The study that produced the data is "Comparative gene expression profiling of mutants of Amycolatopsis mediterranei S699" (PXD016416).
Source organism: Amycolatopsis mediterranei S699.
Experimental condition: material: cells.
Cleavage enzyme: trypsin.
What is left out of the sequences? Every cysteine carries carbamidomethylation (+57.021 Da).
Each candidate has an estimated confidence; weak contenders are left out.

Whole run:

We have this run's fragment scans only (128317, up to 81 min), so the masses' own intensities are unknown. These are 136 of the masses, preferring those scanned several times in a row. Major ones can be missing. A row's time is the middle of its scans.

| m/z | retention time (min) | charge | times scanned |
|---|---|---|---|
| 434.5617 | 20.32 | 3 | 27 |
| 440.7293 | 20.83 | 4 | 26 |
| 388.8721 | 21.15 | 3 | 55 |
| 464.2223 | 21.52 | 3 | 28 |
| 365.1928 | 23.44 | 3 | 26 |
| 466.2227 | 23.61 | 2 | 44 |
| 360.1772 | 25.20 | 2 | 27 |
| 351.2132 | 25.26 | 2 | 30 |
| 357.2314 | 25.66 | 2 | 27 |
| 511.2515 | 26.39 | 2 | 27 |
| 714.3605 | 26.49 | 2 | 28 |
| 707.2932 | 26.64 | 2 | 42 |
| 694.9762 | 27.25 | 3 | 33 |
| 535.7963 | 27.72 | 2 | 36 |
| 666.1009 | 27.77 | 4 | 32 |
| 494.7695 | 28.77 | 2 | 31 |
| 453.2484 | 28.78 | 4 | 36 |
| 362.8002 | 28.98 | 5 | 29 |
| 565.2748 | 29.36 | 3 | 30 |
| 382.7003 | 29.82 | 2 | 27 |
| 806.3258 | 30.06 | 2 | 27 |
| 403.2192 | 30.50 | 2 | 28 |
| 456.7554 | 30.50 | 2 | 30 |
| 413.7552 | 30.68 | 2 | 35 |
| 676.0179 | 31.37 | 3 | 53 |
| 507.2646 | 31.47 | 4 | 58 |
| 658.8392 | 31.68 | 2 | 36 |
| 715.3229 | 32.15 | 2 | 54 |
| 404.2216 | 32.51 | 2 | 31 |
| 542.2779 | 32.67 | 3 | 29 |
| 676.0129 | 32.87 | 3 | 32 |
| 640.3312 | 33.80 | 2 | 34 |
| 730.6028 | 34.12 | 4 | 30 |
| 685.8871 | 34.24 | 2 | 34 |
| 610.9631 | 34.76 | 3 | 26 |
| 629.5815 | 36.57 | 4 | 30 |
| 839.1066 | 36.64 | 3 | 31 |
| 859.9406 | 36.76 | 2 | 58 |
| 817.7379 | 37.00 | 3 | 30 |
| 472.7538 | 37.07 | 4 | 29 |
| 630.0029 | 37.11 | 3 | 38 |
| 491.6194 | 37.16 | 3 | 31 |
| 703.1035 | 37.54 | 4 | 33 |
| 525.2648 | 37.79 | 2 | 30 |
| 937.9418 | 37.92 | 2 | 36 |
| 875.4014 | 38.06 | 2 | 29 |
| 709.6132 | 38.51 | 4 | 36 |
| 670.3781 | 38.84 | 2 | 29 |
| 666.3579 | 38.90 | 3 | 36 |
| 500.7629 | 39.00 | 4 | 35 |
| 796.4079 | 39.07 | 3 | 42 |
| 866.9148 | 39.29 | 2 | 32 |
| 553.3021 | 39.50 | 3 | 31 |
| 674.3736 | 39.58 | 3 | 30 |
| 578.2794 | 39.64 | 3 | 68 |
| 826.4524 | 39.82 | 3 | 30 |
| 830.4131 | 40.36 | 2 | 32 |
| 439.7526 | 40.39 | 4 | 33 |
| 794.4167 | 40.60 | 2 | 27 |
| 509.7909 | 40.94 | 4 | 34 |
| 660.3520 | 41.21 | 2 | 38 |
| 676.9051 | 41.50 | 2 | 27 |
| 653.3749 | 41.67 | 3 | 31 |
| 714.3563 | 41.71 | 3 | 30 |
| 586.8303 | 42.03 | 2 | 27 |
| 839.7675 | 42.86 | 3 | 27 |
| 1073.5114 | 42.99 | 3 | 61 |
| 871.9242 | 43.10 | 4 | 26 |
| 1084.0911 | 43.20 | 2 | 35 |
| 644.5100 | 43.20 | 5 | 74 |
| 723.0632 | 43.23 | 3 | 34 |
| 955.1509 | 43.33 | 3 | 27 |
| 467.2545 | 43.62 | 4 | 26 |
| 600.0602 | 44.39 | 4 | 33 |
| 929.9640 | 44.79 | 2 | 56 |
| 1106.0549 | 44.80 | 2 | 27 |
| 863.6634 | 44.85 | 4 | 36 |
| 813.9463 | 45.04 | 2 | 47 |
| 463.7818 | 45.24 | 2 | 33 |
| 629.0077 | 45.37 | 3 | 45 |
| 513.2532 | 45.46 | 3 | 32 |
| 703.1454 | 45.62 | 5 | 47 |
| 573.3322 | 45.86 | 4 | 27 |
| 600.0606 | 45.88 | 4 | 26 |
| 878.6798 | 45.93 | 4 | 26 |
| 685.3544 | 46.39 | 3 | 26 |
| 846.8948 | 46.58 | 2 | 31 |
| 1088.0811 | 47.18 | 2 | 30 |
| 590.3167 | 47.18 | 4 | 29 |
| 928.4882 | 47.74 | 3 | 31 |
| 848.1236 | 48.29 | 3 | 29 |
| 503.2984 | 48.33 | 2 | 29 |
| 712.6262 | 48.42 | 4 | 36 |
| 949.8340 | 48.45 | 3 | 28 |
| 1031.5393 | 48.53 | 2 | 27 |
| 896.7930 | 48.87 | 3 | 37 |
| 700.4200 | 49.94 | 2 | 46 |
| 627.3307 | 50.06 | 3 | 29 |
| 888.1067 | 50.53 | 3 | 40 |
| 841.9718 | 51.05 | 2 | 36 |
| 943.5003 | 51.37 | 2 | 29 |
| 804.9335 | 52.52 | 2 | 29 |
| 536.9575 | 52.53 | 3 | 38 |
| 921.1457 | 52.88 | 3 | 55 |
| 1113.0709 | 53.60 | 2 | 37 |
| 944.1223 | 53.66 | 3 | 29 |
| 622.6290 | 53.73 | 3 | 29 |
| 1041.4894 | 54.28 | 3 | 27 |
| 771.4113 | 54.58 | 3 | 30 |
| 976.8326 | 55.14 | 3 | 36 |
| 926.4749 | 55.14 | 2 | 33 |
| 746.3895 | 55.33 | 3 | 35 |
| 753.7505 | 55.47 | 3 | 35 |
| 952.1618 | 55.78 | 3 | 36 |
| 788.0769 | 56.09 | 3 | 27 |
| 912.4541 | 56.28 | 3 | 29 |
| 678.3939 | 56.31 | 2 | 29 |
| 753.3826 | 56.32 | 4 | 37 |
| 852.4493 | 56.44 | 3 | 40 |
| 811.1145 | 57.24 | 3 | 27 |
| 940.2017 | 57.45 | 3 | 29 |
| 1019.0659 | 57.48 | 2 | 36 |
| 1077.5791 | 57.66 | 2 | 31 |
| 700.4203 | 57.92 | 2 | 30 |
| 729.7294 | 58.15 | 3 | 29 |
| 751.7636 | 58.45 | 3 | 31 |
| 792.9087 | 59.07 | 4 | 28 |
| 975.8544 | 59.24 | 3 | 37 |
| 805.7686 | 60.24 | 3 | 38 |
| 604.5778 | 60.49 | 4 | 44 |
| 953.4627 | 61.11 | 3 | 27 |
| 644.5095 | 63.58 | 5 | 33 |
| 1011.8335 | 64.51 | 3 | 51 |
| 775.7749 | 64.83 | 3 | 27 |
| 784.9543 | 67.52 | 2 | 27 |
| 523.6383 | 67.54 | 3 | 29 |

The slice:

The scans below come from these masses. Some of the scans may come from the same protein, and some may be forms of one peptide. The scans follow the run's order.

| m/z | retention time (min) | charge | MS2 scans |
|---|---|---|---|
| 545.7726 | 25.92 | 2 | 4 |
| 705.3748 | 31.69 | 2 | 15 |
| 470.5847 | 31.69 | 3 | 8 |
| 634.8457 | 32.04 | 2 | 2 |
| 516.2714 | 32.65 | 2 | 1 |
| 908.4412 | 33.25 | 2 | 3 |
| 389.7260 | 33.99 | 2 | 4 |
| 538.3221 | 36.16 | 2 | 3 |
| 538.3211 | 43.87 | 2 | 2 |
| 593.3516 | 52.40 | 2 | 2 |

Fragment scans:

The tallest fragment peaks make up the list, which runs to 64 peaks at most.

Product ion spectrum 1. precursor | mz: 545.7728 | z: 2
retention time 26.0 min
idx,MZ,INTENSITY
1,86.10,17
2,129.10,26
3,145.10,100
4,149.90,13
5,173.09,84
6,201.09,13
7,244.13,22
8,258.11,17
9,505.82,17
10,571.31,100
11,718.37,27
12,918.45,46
Rank 1: TAAEAEAQATK
Est. probability: 90%
Source protein: Band 7 domain-containing protein (RAM_11790, A0A9R0NUF7)
Assigned peaks: y(1)-H2O at 129.10, a(2) at 145.10, b(2) at 173.09, AE internal at 201.09, b(3) at 244.13, y(7) at 718.37, y(9) at 918.45

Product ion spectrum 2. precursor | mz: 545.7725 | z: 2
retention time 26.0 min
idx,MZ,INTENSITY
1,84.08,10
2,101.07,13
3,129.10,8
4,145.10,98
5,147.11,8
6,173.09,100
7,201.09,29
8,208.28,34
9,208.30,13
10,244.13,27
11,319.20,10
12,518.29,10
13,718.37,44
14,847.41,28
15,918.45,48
Same precursor as scan 1 and at about the same time. The peaks in common include that scan's b(2), b(3), y(7) and y(9).
Rank 1: TAAEAEAQATK
Est. probability: 99%
Source protein: Band 7 domain-containing protein (RAM_11790, A0A9R0NUF7)
Assigned peaks: imm(K-NH3) at 84.08, imm(Q) at 101.07, y(1)-H2O at 129.10, a(2) at 145.10, y(1) at 147.11, b(2) at 173.09, AE internal at 201.09, b(3) at 244.13, y(3) at 319.20, y(5) at 518.29, y(7) at 718.37, y(8) at 847.41, y(9) at 918.45

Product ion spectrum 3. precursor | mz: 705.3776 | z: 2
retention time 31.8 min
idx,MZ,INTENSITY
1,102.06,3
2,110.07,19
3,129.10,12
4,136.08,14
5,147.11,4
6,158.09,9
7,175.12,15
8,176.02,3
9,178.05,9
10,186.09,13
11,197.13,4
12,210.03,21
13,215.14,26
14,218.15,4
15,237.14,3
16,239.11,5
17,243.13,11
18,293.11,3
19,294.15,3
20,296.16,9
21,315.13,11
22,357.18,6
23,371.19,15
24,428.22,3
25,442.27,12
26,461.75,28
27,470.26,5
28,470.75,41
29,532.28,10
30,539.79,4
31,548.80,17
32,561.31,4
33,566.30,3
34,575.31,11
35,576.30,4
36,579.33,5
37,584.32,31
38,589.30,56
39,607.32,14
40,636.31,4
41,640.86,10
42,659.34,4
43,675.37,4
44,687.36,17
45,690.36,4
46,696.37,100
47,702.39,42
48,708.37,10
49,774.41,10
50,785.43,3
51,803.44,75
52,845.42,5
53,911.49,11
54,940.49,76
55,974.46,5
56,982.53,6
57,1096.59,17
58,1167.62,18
Rank 1: EIAGVHTLGGGGVSR
Est. probability: 99%
Source protein: Asp23/Gls24 family envelope stress response protein (RAM_13595, A0A9R0NV24)
Assigned peaks: a(1) at 102.06, imm(H) at 110.07, y(1)-NH3 at 158.09, y(1) at 175.12, a(2) at 215.14, VH internal at 237.14, HT internal at 239.11, b(2) at 243.13, b(3)-H2O at 296.16, b(4) at 371.19, a(5) at 442.27, y(10)-H2O++ at 461.75, b(5) at 470.26, y(10)++ at 470.75, y(6) at 532.28, y(12)-H2O++ at 539.79, y(12)++ at 548.80, y(13)-H2O++ at 575.31, a(6) at 579.33, y(13)++ at 584.32, y(7) at 589.30, b(6) at 607.32, y(14)++ at 640.86, b(7)-H2O at 690.36, p-H2O++ at 696.37, y(8) at 702.39, b(7) at 708.37, y(9)-H2O at 785.43, y(9) at 803.44, y(10) at 940.49, y(12) at 1096.59, y(13) at 1167.62
Probable second peptide in the scan: NAELAHVVTQEAK, 2+, precursor 705.37. Ions: y(1) at 147.11, b(2) at 186.09, y(2) at 218.15, b(3) at 315.13, b(4) at 428.22, y(5) at 576.30, b(6) at 636.31, y(6) at 675.37, y(8) at 911.49, y(9) at 982.53

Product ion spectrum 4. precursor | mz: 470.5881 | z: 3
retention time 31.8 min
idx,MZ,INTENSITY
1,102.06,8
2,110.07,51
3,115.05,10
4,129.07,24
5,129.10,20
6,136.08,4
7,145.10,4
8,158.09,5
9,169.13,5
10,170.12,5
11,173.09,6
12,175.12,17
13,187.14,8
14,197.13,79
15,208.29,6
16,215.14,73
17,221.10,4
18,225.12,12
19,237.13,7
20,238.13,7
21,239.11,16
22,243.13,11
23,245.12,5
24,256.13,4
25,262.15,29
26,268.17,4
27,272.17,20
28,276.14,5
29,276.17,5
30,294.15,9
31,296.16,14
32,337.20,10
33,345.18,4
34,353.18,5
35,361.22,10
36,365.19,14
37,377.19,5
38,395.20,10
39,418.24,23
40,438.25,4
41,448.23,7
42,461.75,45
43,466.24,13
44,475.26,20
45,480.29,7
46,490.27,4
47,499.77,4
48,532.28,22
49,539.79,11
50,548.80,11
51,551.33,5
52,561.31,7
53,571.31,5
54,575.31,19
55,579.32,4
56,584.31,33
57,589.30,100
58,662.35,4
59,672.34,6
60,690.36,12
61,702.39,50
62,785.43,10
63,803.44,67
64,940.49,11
Same neutral mass as scan 3, at another charge and at about the same time. Shared peaks include that scan's y(1), y(6), y(7), y(8), y(9), y(10), y(12)++ and y(13)++.
Rank 1: EIAGVHTLGGGGVSR
Est. probability: 99%
Source protein: Asp23/Gls24 family envelope stress response protein (RAM_13595, A0A9R0NV24)
Assigned peaks: a(1) at 102.06, imm(H) at 110.07, GG internal at 115.05, AG internal at 129.07, y(1)-NH3 at 158.09, y(1) at 175.12, a(2) at 215.14, HT-H2O internal at 221.10, b(2)-H2O at 225.12, VH internal at 237.13, y(5)++ at 238.13, HT internal at 239.11, b(2) at 243.13, y(2)-NH3 at 245.12, y(2) at 262.15, GVH internal at 294.15, b(3)-H2O at 296.16, b(4)-H2O at 353.18, y(3) at 361.22, AGVH internal at 365.19, GVHT internal at 395.20, y(4) at 418.24, y(10)-H2O++ at 461.75, y(5) at 475.26, y(6) at 532.28, y(12)-H2O++ at 539.79, y(12)++ at 548.80, y(13)-H2O++ at 575.31, y(13)++ at 584.31, y(7) at 589.30, b(7)-H2O at 690.36, y(8) at 702.39, y(9)-H2O at 785.43, y(9) at 803.44, y(10) at 940.49

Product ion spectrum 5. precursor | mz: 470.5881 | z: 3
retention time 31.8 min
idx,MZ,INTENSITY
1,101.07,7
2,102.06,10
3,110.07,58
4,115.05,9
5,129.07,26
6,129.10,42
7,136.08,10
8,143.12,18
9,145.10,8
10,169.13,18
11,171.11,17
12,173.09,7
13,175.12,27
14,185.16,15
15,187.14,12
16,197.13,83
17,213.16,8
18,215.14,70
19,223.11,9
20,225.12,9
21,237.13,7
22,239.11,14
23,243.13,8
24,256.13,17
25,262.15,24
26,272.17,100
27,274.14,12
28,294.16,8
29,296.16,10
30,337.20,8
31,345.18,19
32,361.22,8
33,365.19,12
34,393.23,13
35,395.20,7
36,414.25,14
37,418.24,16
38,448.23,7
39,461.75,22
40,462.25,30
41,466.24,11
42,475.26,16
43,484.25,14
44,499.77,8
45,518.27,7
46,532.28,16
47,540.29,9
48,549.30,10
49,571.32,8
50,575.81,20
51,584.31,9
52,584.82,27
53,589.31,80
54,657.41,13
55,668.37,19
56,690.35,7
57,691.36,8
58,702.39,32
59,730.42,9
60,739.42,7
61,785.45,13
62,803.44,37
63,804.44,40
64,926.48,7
The same precursor as scan 4 and at about the same time. Shared peaks include scan 4's y(3), y(4), y(5), y(6), y(7), y(8), y(9) and y(13)++.
Rank 1: EIAGVHTLGGGGVSR
Est. probability: 99%
Source protein: Asp23/Gls24 family envelope stress response protein (RAM_13595, A0A9R0NV24)
Assigned peaks: AG-CO internal at 101.07, a(1) at 102.06, imm(H) at 110.07, GG internal at 115.05, AG internal at 129.07, LG-CO internal at 143.12, LG internal at 171.11, y(1) at 175.12, a(2) at 215.14, b(2)-H2O at 225.12, VH internal at 237.13, HT internal at 239.11, b(2) at 243.13, y(2) at 262.15, GVH internal at 294.16, b(3)-H2O at 296.16, y(3) at 361.22, AGVH internal at 365.19, GVHT internal at 395.20, y(4) at 418.24, y(10)-H2O++ at 461.75, y(5) at 475.26, y(6) at 532.28, y(13)++ at 584.31, y(7) at 589.31, b(7)-H2O at 690.35, y(8) at 702.39, y(9) at 803.44

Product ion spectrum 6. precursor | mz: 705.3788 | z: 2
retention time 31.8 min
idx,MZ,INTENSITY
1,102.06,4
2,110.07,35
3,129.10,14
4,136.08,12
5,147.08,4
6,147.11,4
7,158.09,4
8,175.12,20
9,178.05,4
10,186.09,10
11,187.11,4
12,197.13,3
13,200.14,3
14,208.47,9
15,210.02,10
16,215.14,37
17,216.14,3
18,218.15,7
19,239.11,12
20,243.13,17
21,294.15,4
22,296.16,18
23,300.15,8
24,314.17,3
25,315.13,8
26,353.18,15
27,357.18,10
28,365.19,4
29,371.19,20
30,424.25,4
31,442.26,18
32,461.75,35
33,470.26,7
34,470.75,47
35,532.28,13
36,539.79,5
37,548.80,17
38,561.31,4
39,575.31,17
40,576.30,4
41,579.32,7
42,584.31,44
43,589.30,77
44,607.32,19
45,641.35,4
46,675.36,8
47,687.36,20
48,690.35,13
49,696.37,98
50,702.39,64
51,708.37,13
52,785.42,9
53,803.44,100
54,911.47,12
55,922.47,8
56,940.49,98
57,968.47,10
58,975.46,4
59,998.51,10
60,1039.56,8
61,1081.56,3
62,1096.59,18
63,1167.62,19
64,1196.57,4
Same neutral mass as scan 4, in a different charge state and at about the same time. Recurring here: scan 4's y(1), y(6), y(7), y(8), y(9), y(10), y(12)++ and y(13)++.
Rank 1: EIAGVHTLGGGGVSR
Est. probability: 99%
Source protein: Asp23/Gls24 family envelope stress response protein (RAM_13595, A0A9R0NV24)
Assigned peaks: a(1) at 102.06, imm(H) at 110.07, y(1)-NH3 at 158.09, y(1) at 175.12, VS internal at 187.11, a(2) at 215.14, HT internal at 239.11, b(2) at 243.13, GVH internal at 294.15, b(3)-H2O at 296.16, b(3) at 314.17, b(4)-H2O at 353.18, AGVH internal at 365.19, b(4) at 371.19, a(5) at 442.26, y(10)-H2O++ at 461.75, b(5) at 470.26, y(10)++ at 470.75, y(6) at 532.28, y(12)-H2O++ at 539.79, y(12)++ at 548.80, y(13)-H2O++ at 575.31, a(6) at 579.32, y(13)++ at 584.31, y(7) at 589.30, b(6) at 607.32, b(7)-H2O at 690.35, p-H2O++ at 696.37, y(8) at 702.39, b(7) at 708.37, y(9)-H2O at 785.42, y(9) at 803.44, y(10) at 940.49, y(11) at 1039.56, y(12) at 1096.59, y(13) at 1167.62

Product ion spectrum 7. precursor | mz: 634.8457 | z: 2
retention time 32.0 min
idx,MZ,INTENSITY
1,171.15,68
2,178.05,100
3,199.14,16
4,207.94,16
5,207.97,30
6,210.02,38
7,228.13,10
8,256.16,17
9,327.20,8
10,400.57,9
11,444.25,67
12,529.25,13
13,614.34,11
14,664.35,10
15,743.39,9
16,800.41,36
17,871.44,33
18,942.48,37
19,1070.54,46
Rank 1: VVGAAAGEGLPEAK
Est. probability: 99%
Source protein: Sarcosine oxidase subunit alpha (RAM_38800, A0A9R0P4H2)
Assigned peaks: a(2) at 171.15, b(2) at 199.14, VGA internal at 228.13, b(3) at 256.16, b(4) at 327.20, y(4) at 444.25, y(6) at 614.34, y(7) at 743.39, y(8) at 800.41, y(9) at 871.44, y(10) at 942.48, y(12) at 1070.54

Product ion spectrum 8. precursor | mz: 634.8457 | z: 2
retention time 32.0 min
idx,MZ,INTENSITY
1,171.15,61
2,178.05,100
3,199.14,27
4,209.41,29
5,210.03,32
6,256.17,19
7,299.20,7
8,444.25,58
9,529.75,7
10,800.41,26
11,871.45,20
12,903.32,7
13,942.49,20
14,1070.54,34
The same precursor as scan 7 and at about the same time. The peaks in common include that scan's b(2), b(3), y(4), y(8), y(9), y(10) and y(12).
Rank 1: VVGAAAGEGLPEAK
Est. probability: 90%
Source protein: Sarcosine oxidase subunit alpha (RAM_38800, A0A9R0P4H2)
Assigned peaks: a(2) at 171.15, b(2) at 199.14, b(3) at 256.17, y(4) at 444.25, y(8) at 800.41, y(9) at 871.45, y(10) at 942.49, y(12) at 1070.54

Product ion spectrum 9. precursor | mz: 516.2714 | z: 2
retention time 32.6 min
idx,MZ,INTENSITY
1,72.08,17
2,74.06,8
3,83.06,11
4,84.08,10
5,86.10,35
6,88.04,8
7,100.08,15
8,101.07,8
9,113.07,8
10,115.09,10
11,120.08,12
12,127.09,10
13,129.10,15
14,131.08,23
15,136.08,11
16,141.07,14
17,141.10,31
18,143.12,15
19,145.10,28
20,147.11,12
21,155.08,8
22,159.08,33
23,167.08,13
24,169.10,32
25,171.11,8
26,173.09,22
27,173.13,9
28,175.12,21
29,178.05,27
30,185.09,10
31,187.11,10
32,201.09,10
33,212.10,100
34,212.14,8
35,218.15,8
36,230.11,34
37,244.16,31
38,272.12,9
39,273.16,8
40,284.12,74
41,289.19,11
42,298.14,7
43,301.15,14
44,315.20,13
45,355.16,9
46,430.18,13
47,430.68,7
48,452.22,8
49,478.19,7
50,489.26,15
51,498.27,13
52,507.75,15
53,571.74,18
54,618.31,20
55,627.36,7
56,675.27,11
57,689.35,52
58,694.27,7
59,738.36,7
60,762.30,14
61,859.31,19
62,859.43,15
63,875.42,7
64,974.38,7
Rank 1: ATGLAEAEAAK
Est. probability: 99%
Source protein: Band 7 domain-containing protein (RAM_11790, A0A9R0NUF7)
Assigned peaks: imm(T) at 74.06, imm(K-NH3) at 84.08, imm(L/I) at 86.10, y(1)-H2O at 129.10, a(2) at 145.10, y(1) at 147.11, b(2)-H2O at 155.08, b(2) at 173.09, b(3)-H2O at 212.10, y(2) at 218.15, b(3) at 230.11, AEA internal at 272.12, y(3) at 289.19, y(6) at 618.31, y(7) at 689.35

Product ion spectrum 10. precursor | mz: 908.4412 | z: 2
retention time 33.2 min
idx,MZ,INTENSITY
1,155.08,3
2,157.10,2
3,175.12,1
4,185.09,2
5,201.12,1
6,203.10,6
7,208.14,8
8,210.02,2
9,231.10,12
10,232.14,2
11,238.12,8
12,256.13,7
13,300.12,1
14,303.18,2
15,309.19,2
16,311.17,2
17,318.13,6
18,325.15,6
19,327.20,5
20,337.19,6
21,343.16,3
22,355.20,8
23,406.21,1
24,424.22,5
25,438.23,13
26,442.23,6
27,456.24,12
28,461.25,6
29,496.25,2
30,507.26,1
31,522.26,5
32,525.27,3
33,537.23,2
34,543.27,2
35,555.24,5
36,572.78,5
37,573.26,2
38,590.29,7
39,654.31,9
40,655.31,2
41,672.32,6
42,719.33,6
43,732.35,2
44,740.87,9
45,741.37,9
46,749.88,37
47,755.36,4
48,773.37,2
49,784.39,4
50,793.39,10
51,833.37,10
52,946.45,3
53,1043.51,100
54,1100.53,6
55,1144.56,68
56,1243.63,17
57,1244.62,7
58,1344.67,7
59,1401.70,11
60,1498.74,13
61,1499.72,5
Rank 1: TESPGTVTPLNEEGTAGR
Est. probability: 99%
Source protein: Asp23/Gls24 family envelope stress response protein (RAM_13595, A0A9R0NV24)
Assigned peaks: PG internal at 155.08, SP-CO internal at 157.10, y(1) at 175.12, SP internal at 185.09, TV internal at 201.12, a(2) at 203.10, b(2) at 231.10, y(2) at 232.14, PGT-H2O internal at 238.12, PGT internal at 256.13, b(3)-H2O at 300.12, y(3) at 303.18, b(3) at 318.13, SPGT internal at 343.16, PGTV internal at 355.20, PGTVT internal at 456.24, y(5) at 461.25, y(10)++ at 522.26, b(6)-H2O at 555.24, y(11)++ at 572.78, b(6) at 573.26, y(6) at 590.29, b(7)-H2O at 654.31, b(7) at 672.32, y(7) at 719.33, y(15)-H2O++ at 740.87, y(15)-NH3++ at 741.37, y(15)++ at 749.88, b(8)-H2O at 755.36, b(8) at 773.37, y(16)-H2O++ at 784.39, y(16)++ at 793.39, y(8) at 833.37, y(9) at 946.45, y(10) at 1043.51, y(11) at 1144.56, y(12) at 1243.63, y(13) at 1344.67, y(14) at 1401.70, y(15) at 1498.74

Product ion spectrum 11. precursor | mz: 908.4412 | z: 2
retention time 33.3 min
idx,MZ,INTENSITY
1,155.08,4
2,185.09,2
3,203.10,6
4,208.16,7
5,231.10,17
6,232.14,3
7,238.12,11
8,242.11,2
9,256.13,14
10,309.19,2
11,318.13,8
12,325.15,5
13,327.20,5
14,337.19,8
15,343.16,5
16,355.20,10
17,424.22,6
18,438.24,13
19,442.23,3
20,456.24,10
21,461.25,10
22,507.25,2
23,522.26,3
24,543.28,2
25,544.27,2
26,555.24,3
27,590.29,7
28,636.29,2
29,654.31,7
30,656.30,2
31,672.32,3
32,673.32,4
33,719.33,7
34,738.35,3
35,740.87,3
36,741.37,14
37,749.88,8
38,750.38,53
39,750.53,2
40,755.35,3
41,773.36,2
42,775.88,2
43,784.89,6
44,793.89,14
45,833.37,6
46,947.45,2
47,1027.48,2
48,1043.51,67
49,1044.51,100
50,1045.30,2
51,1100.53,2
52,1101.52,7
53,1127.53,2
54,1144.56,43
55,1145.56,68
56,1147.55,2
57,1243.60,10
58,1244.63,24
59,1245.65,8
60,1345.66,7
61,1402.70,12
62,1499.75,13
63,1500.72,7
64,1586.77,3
The same precursor as scan 10 and at about the same time. The peaks in common include that scan's y(5), y(6), y(7), y(8), y(10), y(10)++, y(11) and y(15)++.
Rank 1: TESPGTVTPLNEEGTAGR
Est. probability: 99%
Source protein: Asp23/Gls24 family envelope stress response protein (RAM_13595, A0A9R0NV24)
Assigned peaks: a(2) at 203.10, b(2) at 231.10, y(2) at 232.14, PGT-H2O internal at 238.12, SPG internal at 242.11, PGT internal at 256.13, b(3) at 318.13, SPGT internal at 343.16, PGTV internal at 355.20, PGTVT internal at 456.24, y(5) at 461.25, y(10)++ at 522.26, b(6)-H2O at 555.24, y(6) at 590.29, b(7)-H2O at 654.31, b(7) at 672.32, y(7) at 719.33, y(15)-H2O++ at 740.87, y(15)++ at 749.88, b(8)-H2O at 755.35, b(8) at 773.36, y(8) at 833.37, y(10) at 1043.51, y(11)-NH3 at 1127.53, y(11) at 1144.56

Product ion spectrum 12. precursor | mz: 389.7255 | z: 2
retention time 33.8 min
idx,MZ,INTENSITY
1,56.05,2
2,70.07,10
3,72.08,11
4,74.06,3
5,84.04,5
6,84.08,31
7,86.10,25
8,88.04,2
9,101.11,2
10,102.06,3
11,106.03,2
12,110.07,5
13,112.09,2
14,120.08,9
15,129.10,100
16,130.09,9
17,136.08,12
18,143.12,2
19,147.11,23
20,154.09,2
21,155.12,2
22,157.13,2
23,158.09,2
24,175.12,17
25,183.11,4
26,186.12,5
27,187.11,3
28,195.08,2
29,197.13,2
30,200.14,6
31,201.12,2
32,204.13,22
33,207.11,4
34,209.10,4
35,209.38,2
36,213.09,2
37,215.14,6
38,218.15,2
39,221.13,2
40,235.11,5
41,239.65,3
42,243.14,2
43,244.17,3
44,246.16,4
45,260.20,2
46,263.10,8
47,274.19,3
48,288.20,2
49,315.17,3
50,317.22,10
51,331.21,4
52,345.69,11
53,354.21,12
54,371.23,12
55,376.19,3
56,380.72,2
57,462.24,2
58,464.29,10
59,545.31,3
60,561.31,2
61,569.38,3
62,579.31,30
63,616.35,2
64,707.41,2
Rank 1: AKDFLGK
Est. probability: 90%
Assigned peaks: imm(K-NH3) at 84.08, imm(L/I) at 86.10, imm(D) at 88.04, imm(K) at 101.11, imm(F) at 120.08, y(1)-H2O at 129.10, y(1)-NH3 at 130.09, y(1) at 147.11, b(2)-NH3 at 183.11, y(2)-H2O at 186.12, y(2)-NH3 at 187.11, b(2) at 200.14, y(2) at 204.13, b(3) at 315.17, y(3) at 317.22, y(6)-NH3++ at 345.69, y(6)++ at 354.21, p-H2O++ at 380.72, b(4) at 462.24, y(4) at 464.29, y(5) at 579.31, y(6) at 707.41

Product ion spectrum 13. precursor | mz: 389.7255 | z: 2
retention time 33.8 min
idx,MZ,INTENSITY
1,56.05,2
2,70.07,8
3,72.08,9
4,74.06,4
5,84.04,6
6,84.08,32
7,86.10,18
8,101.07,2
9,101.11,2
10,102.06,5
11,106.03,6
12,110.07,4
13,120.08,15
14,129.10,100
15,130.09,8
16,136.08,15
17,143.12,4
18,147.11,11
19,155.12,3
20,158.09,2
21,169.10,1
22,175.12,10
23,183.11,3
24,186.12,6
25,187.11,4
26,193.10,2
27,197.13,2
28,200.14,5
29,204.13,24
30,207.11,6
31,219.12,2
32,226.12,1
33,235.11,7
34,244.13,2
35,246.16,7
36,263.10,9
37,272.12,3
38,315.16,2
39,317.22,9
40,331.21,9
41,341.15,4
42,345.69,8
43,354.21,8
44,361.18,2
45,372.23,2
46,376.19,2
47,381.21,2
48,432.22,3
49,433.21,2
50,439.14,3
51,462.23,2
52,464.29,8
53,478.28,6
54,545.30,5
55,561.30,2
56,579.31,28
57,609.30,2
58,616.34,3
Same precursor as scan 12 and at about the same time. Recurring here: scan 12's b(3), b(4), y(1), y(2), y(3), y(4), y(5) and y(6)++.
Rank 1: AKDFLGK
Est. probability: 90%
Assigned peaks: imm(K-NH3) at 84.08, imm(L/I) at 86.10, imm(K) at 101.11, imm(F) at 120.08, y(1)-H2O at 129.10, y(1)-NH3 at 130.09, y(1) at 147.11, b(2)-NH3 at 183.11, y(2)-H2O at 186.12, y(2)-NH3 at 187.11, b(2) at 200.14, y(2) at 204.13, b(3) at 315.16, y(3) at 317.22, y(6)-NH3++ at 345.69, y(6)++ at 354.21, DFL internal at 376.19, p-NH3++ at 381.21, DFLG internal at 433.21, b(4) at 462.23, y(4) at 464.29, y(5)-H2O at 561.30, y(5) at 579.31

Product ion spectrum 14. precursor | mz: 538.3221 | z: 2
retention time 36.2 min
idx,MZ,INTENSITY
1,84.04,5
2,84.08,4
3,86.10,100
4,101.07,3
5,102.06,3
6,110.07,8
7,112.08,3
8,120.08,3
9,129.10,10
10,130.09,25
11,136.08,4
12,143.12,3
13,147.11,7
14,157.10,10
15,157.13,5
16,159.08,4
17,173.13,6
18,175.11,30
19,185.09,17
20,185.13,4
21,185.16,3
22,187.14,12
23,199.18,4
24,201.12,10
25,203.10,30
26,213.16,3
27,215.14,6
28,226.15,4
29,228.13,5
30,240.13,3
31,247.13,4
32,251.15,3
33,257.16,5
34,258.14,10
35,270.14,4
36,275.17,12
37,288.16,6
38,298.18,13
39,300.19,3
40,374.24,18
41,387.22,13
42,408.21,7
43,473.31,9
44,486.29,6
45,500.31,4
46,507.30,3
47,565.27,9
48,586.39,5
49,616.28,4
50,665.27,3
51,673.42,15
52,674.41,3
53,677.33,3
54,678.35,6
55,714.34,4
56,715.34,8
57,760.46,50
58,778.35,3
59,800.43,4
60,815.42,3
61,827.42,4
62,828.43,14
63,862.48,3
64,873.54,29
Rank 1: TTISSLVVQK
Est. probability: 99%
Source protein: Asp23/Gls24 family envelope stress response protein (RAM_13595, A0A9R0NV24)
Assigned peaks: imm(Q-NH3) at 84.04, imm(K-NH3) at 84.08, imm(L/I) at 86.10, imm(Q) at 101.07, y(1)-H2O at 129.10, y(1)-NH3 at 130.09, y(1) at 147.11, IS-CO internal at 173.13, a(2) at 175.11, b(2)-H2O at 185.09, LV-CO internal at 185.16, TI-CO internal at 187.14, IS internal at 201.12, b(2) at 203.10, LV internal at 213.16, TI internal at 215.14, VQ internal at 228.13, y(2)-H2O at 257.16, y(2)-NH3 at 258.14, ISS-H2O internal at 270.14, y(2) at 275.17, ISS internal at 288.16, b(3)-H2O at 298.18, SLV internal at 300.19, y(3) at 374.24, SSLV internal at 387.22, y(4) at 473.31, y(5) at 586.39, y(6) at 673.42, y(7) at 760.46, y(8) at 873.54

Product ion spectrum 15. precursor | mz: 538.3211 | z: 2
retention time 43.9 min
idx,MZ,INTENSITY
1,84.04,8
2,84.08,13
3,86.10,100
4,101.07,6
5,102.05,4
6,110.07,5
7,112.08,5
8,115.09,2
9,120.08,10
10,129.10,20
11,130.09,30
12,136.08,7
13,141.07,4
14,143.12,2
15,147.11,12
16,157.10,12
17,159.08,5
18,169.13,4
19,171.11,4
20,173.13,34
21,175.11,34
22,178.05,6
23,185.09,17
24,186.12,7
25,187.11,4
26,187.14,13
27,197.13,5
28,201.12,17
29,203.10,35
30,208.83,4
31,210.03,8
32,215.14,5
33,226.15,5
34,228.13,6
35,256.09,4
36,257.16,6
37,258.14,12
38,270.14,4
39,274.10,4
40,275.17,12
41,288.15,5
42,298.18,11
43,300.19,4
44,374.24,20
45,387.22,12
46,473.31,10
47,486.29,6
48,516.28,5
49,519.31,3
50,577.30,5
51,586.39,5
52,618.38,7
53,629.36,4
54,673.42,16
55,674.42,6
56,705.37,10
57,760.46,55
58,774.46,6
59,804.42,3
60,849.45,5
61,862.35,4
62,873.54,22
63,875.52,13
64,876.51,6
The same precursor as scan 14, but 8 min later. Recurring here: scan 14's y(1), y(2), y(3), y(4), y(5), y(6), y(7) and y(8).
Rank 1: TTISSLVVQK
Est. probability: 99%
Source protein: Asp23/Gls24 family envelope stress response protein (RAM_13595, A0A9R0NV24)
Assigned peaks: imm(Q-NH3) at 84.04, imm(K-NH3) at 84.08, imm(L/I) at 86.10, imm(Q) at 101.07, y(1)-H2O at 129.10, y(1)-NH3 at 130.09, y(1) at 147.11, IS-CO internal at 173.13, a(2) at 175.11, b(2)-H2O at 185.09, TI-CO internal at 187.14, TI-H2O internal at 197.13, IS internal at 201.12, b(2) at 203.10, TI internal at 215.14, VQ internal at 228.13, y(2)-H2O at 257.16, y(2)-NH3 at 258.14, ISS-H2O internal at 270.14, y(2) at 275.17, ISS internal at 288.15, b(3)-H2O at 298.18, SLV internal at 300.19, y(3) at 374.24, SSLV internal at 387.22, y(4) at 473.31, y(5) at 586.39, y(6) at 673.42, y(7) at 760.46, y(8) at 873.54

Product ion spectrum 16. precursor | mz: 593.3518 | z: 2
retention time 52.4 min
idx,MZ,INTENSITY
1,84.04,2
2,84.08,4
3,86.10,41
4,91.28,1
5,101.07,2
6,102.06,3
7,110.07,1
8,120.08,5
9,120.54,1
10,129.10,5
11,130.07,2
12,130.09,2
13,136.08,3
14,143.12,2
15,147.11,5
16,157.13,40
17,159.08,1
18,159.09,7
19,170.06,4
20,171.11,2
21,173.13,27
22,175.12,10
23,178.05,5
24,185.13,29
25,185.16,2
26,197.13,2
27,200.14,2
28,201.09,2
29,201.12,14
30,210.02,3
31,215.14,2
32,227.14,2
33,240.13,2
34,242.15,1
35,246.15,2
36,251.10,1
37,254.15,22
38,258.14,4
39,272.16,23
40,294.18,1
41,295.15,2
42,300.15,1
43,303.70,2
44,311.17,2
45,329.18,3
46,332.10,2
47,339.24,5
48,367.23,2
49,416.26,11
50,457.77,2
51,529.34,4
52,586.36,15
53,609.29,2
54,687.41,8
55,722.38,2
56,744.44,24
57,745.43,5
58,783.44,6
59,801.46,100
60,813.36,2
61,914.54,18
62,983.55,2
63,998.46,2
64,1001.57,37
Rank 1: ALSLGGTGLGLAR
Est. probability: 99%
Source protein: Band 7 domain-containing protein (RAM_11790, A0A9R0NUF7)
Assigned peaks: imm(L/I) at 86.10, LG-CO internal at 143.12, a(2) at 157.13, LG internal at 171.11, LS-CO internal at 173.13, y(1) at 175.12, b(2) at 185.13, LS internal at 201.12, SLG-H2O internal at 240.13, GLA internal at 242.15, y(2) at 246.15, b(3)-H2O at 254.15, SLG internal at 258.14, b(3) at 272.16, LGGT internal at 329.18, b(4)-H2O at 367.23, y(4) at 416.26, y(10)++ at 457.77, y(5) at 529.34, y(6) at 586.36, y(7) at 687.41, y(8) at 744.44, y(9) at 801.46, y(10) at 914.54, y(11) at 1001.57

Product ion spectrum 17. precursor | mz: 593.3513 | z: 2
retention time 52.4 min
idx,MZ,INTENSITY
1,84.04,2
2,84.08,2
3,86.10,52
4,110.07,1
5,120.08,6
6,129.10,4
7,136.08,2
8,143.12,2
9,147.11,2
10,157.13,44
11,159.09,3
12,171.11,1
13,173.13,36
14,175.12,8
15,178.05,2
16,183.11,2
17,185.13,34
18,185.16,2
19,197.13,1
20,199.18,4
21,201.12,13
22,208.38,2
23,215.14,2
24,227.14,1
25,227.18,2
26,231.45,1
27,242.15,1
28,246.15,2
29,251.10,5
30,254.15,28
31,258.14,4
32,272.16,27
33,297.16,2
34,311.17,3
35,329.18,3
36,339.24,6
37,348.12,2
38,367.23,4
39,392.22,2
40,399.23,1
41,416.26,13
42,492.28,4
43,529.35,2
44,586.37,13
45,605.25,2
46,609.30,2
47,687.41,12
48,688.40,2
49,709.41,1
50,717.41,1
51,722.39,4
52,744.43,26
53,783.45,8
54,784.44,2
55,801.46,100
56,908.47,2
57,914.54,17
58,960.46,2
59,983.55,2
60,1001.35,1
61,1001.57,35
Same precursor as scan 16 and at about the same time. The peaks in common include scan 16's y(4), y(5), y(6), y(7), y(8), y(9), y(10) and y(11).
Rank 1: ALSLGGTGLGLAR
Est. probability: 99%
Source protein: Band 7 domain-containing protein (RAM_11790, A0A9R0NUF7)
Assigned peaks: imm(L/I) at 86.10, LG-CO internal at 143.12, a(2) at 157.13, LG internal at 171.11, LS-CO internal at 173.13, y(1) at 175.12, LS-H2O internal at 183.11, b(2) at 185.13, LS internal at 201.12, GLA internal at 242.15, y(2) at 246.15, b(3)-H2O at 254.15, SLG internal at 258.14, b(3) at 272.16, LGGT internal at 329.18, b(4)-H2O at 367.23, y(9)-H2O++ at 392.22, y(4) at 416.26, y(11)-H2O++ at 492.28, y(5) at 529.35, y(6) at 586.37, y(7) at 687.41, y(8) at 744.43, y(9)-H2O at 783.45, y(9) at 801.46, y(10) at 914.54, y(11) at 1001.57

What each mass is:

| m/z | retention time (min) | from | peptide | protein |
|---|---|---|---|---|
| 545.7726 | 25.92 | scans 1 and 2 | TAAEAEAQATK | Band 7 domain-containing protein (A0A9R0NUF7) |
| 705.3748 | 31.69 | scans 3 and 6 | EIAGVHTLGGGGVSR | Asp23/Gls24 family envelope stress response protein (A0A9R0NV24) |
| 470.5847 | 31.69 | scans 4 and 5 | EIAGVHTLGGGGVSR | Asp23/Gls24 family envelope stress response protein (A0A9R0NV24) |
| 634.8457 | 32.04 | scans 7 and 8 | VVGAAAGEGLPEAK | Sarcosine oxidase subunit alpha (A0A9R0P4H2) |
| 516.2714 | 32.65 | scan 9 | ATGLAEAEAAK | Band 7 domain-containing protein (A0A9R0NUF7) |
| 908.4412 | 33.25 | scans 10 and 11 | TESPGTVTPLNEEGTAGR | Asp23/Gls24 family envelope stress response protein (A0A9R0NV24) |
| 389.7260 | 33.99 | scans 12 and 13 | AKDFLGK | - |
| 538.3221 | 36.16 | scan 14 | TTISSLVVQK | Asp23/Gls24 family envelope stress response protein (A0A9R0NV24) |
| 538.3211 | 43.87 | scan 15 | TTISSLVVQK | Asp23/Gls24 family envelope stress response protein (A0A9R0NV24) |
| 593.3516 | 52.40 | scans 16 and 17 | ALSLGGTGLGLAR | Band 7 domain-containing protein (A0A9R0NUF7) |

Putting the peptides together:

- Scans 1, 2, 9, 16 and 17: 3 peptides of Band 7 domain-containing protein (RAM_11790, A0A9R0NUF7). These scans cover residues 341-351, 363-373 and 461-473 of its 501 residues.
- Scans 3, 4, 5, 6, 10, 11, 14 and 15: 3 peptides of Asp23/Gls24 family envelope stress response protein (RAM_13595, A0A9R0NV24). These scans cover residues 6-33 and 41-55 of its 145 residues.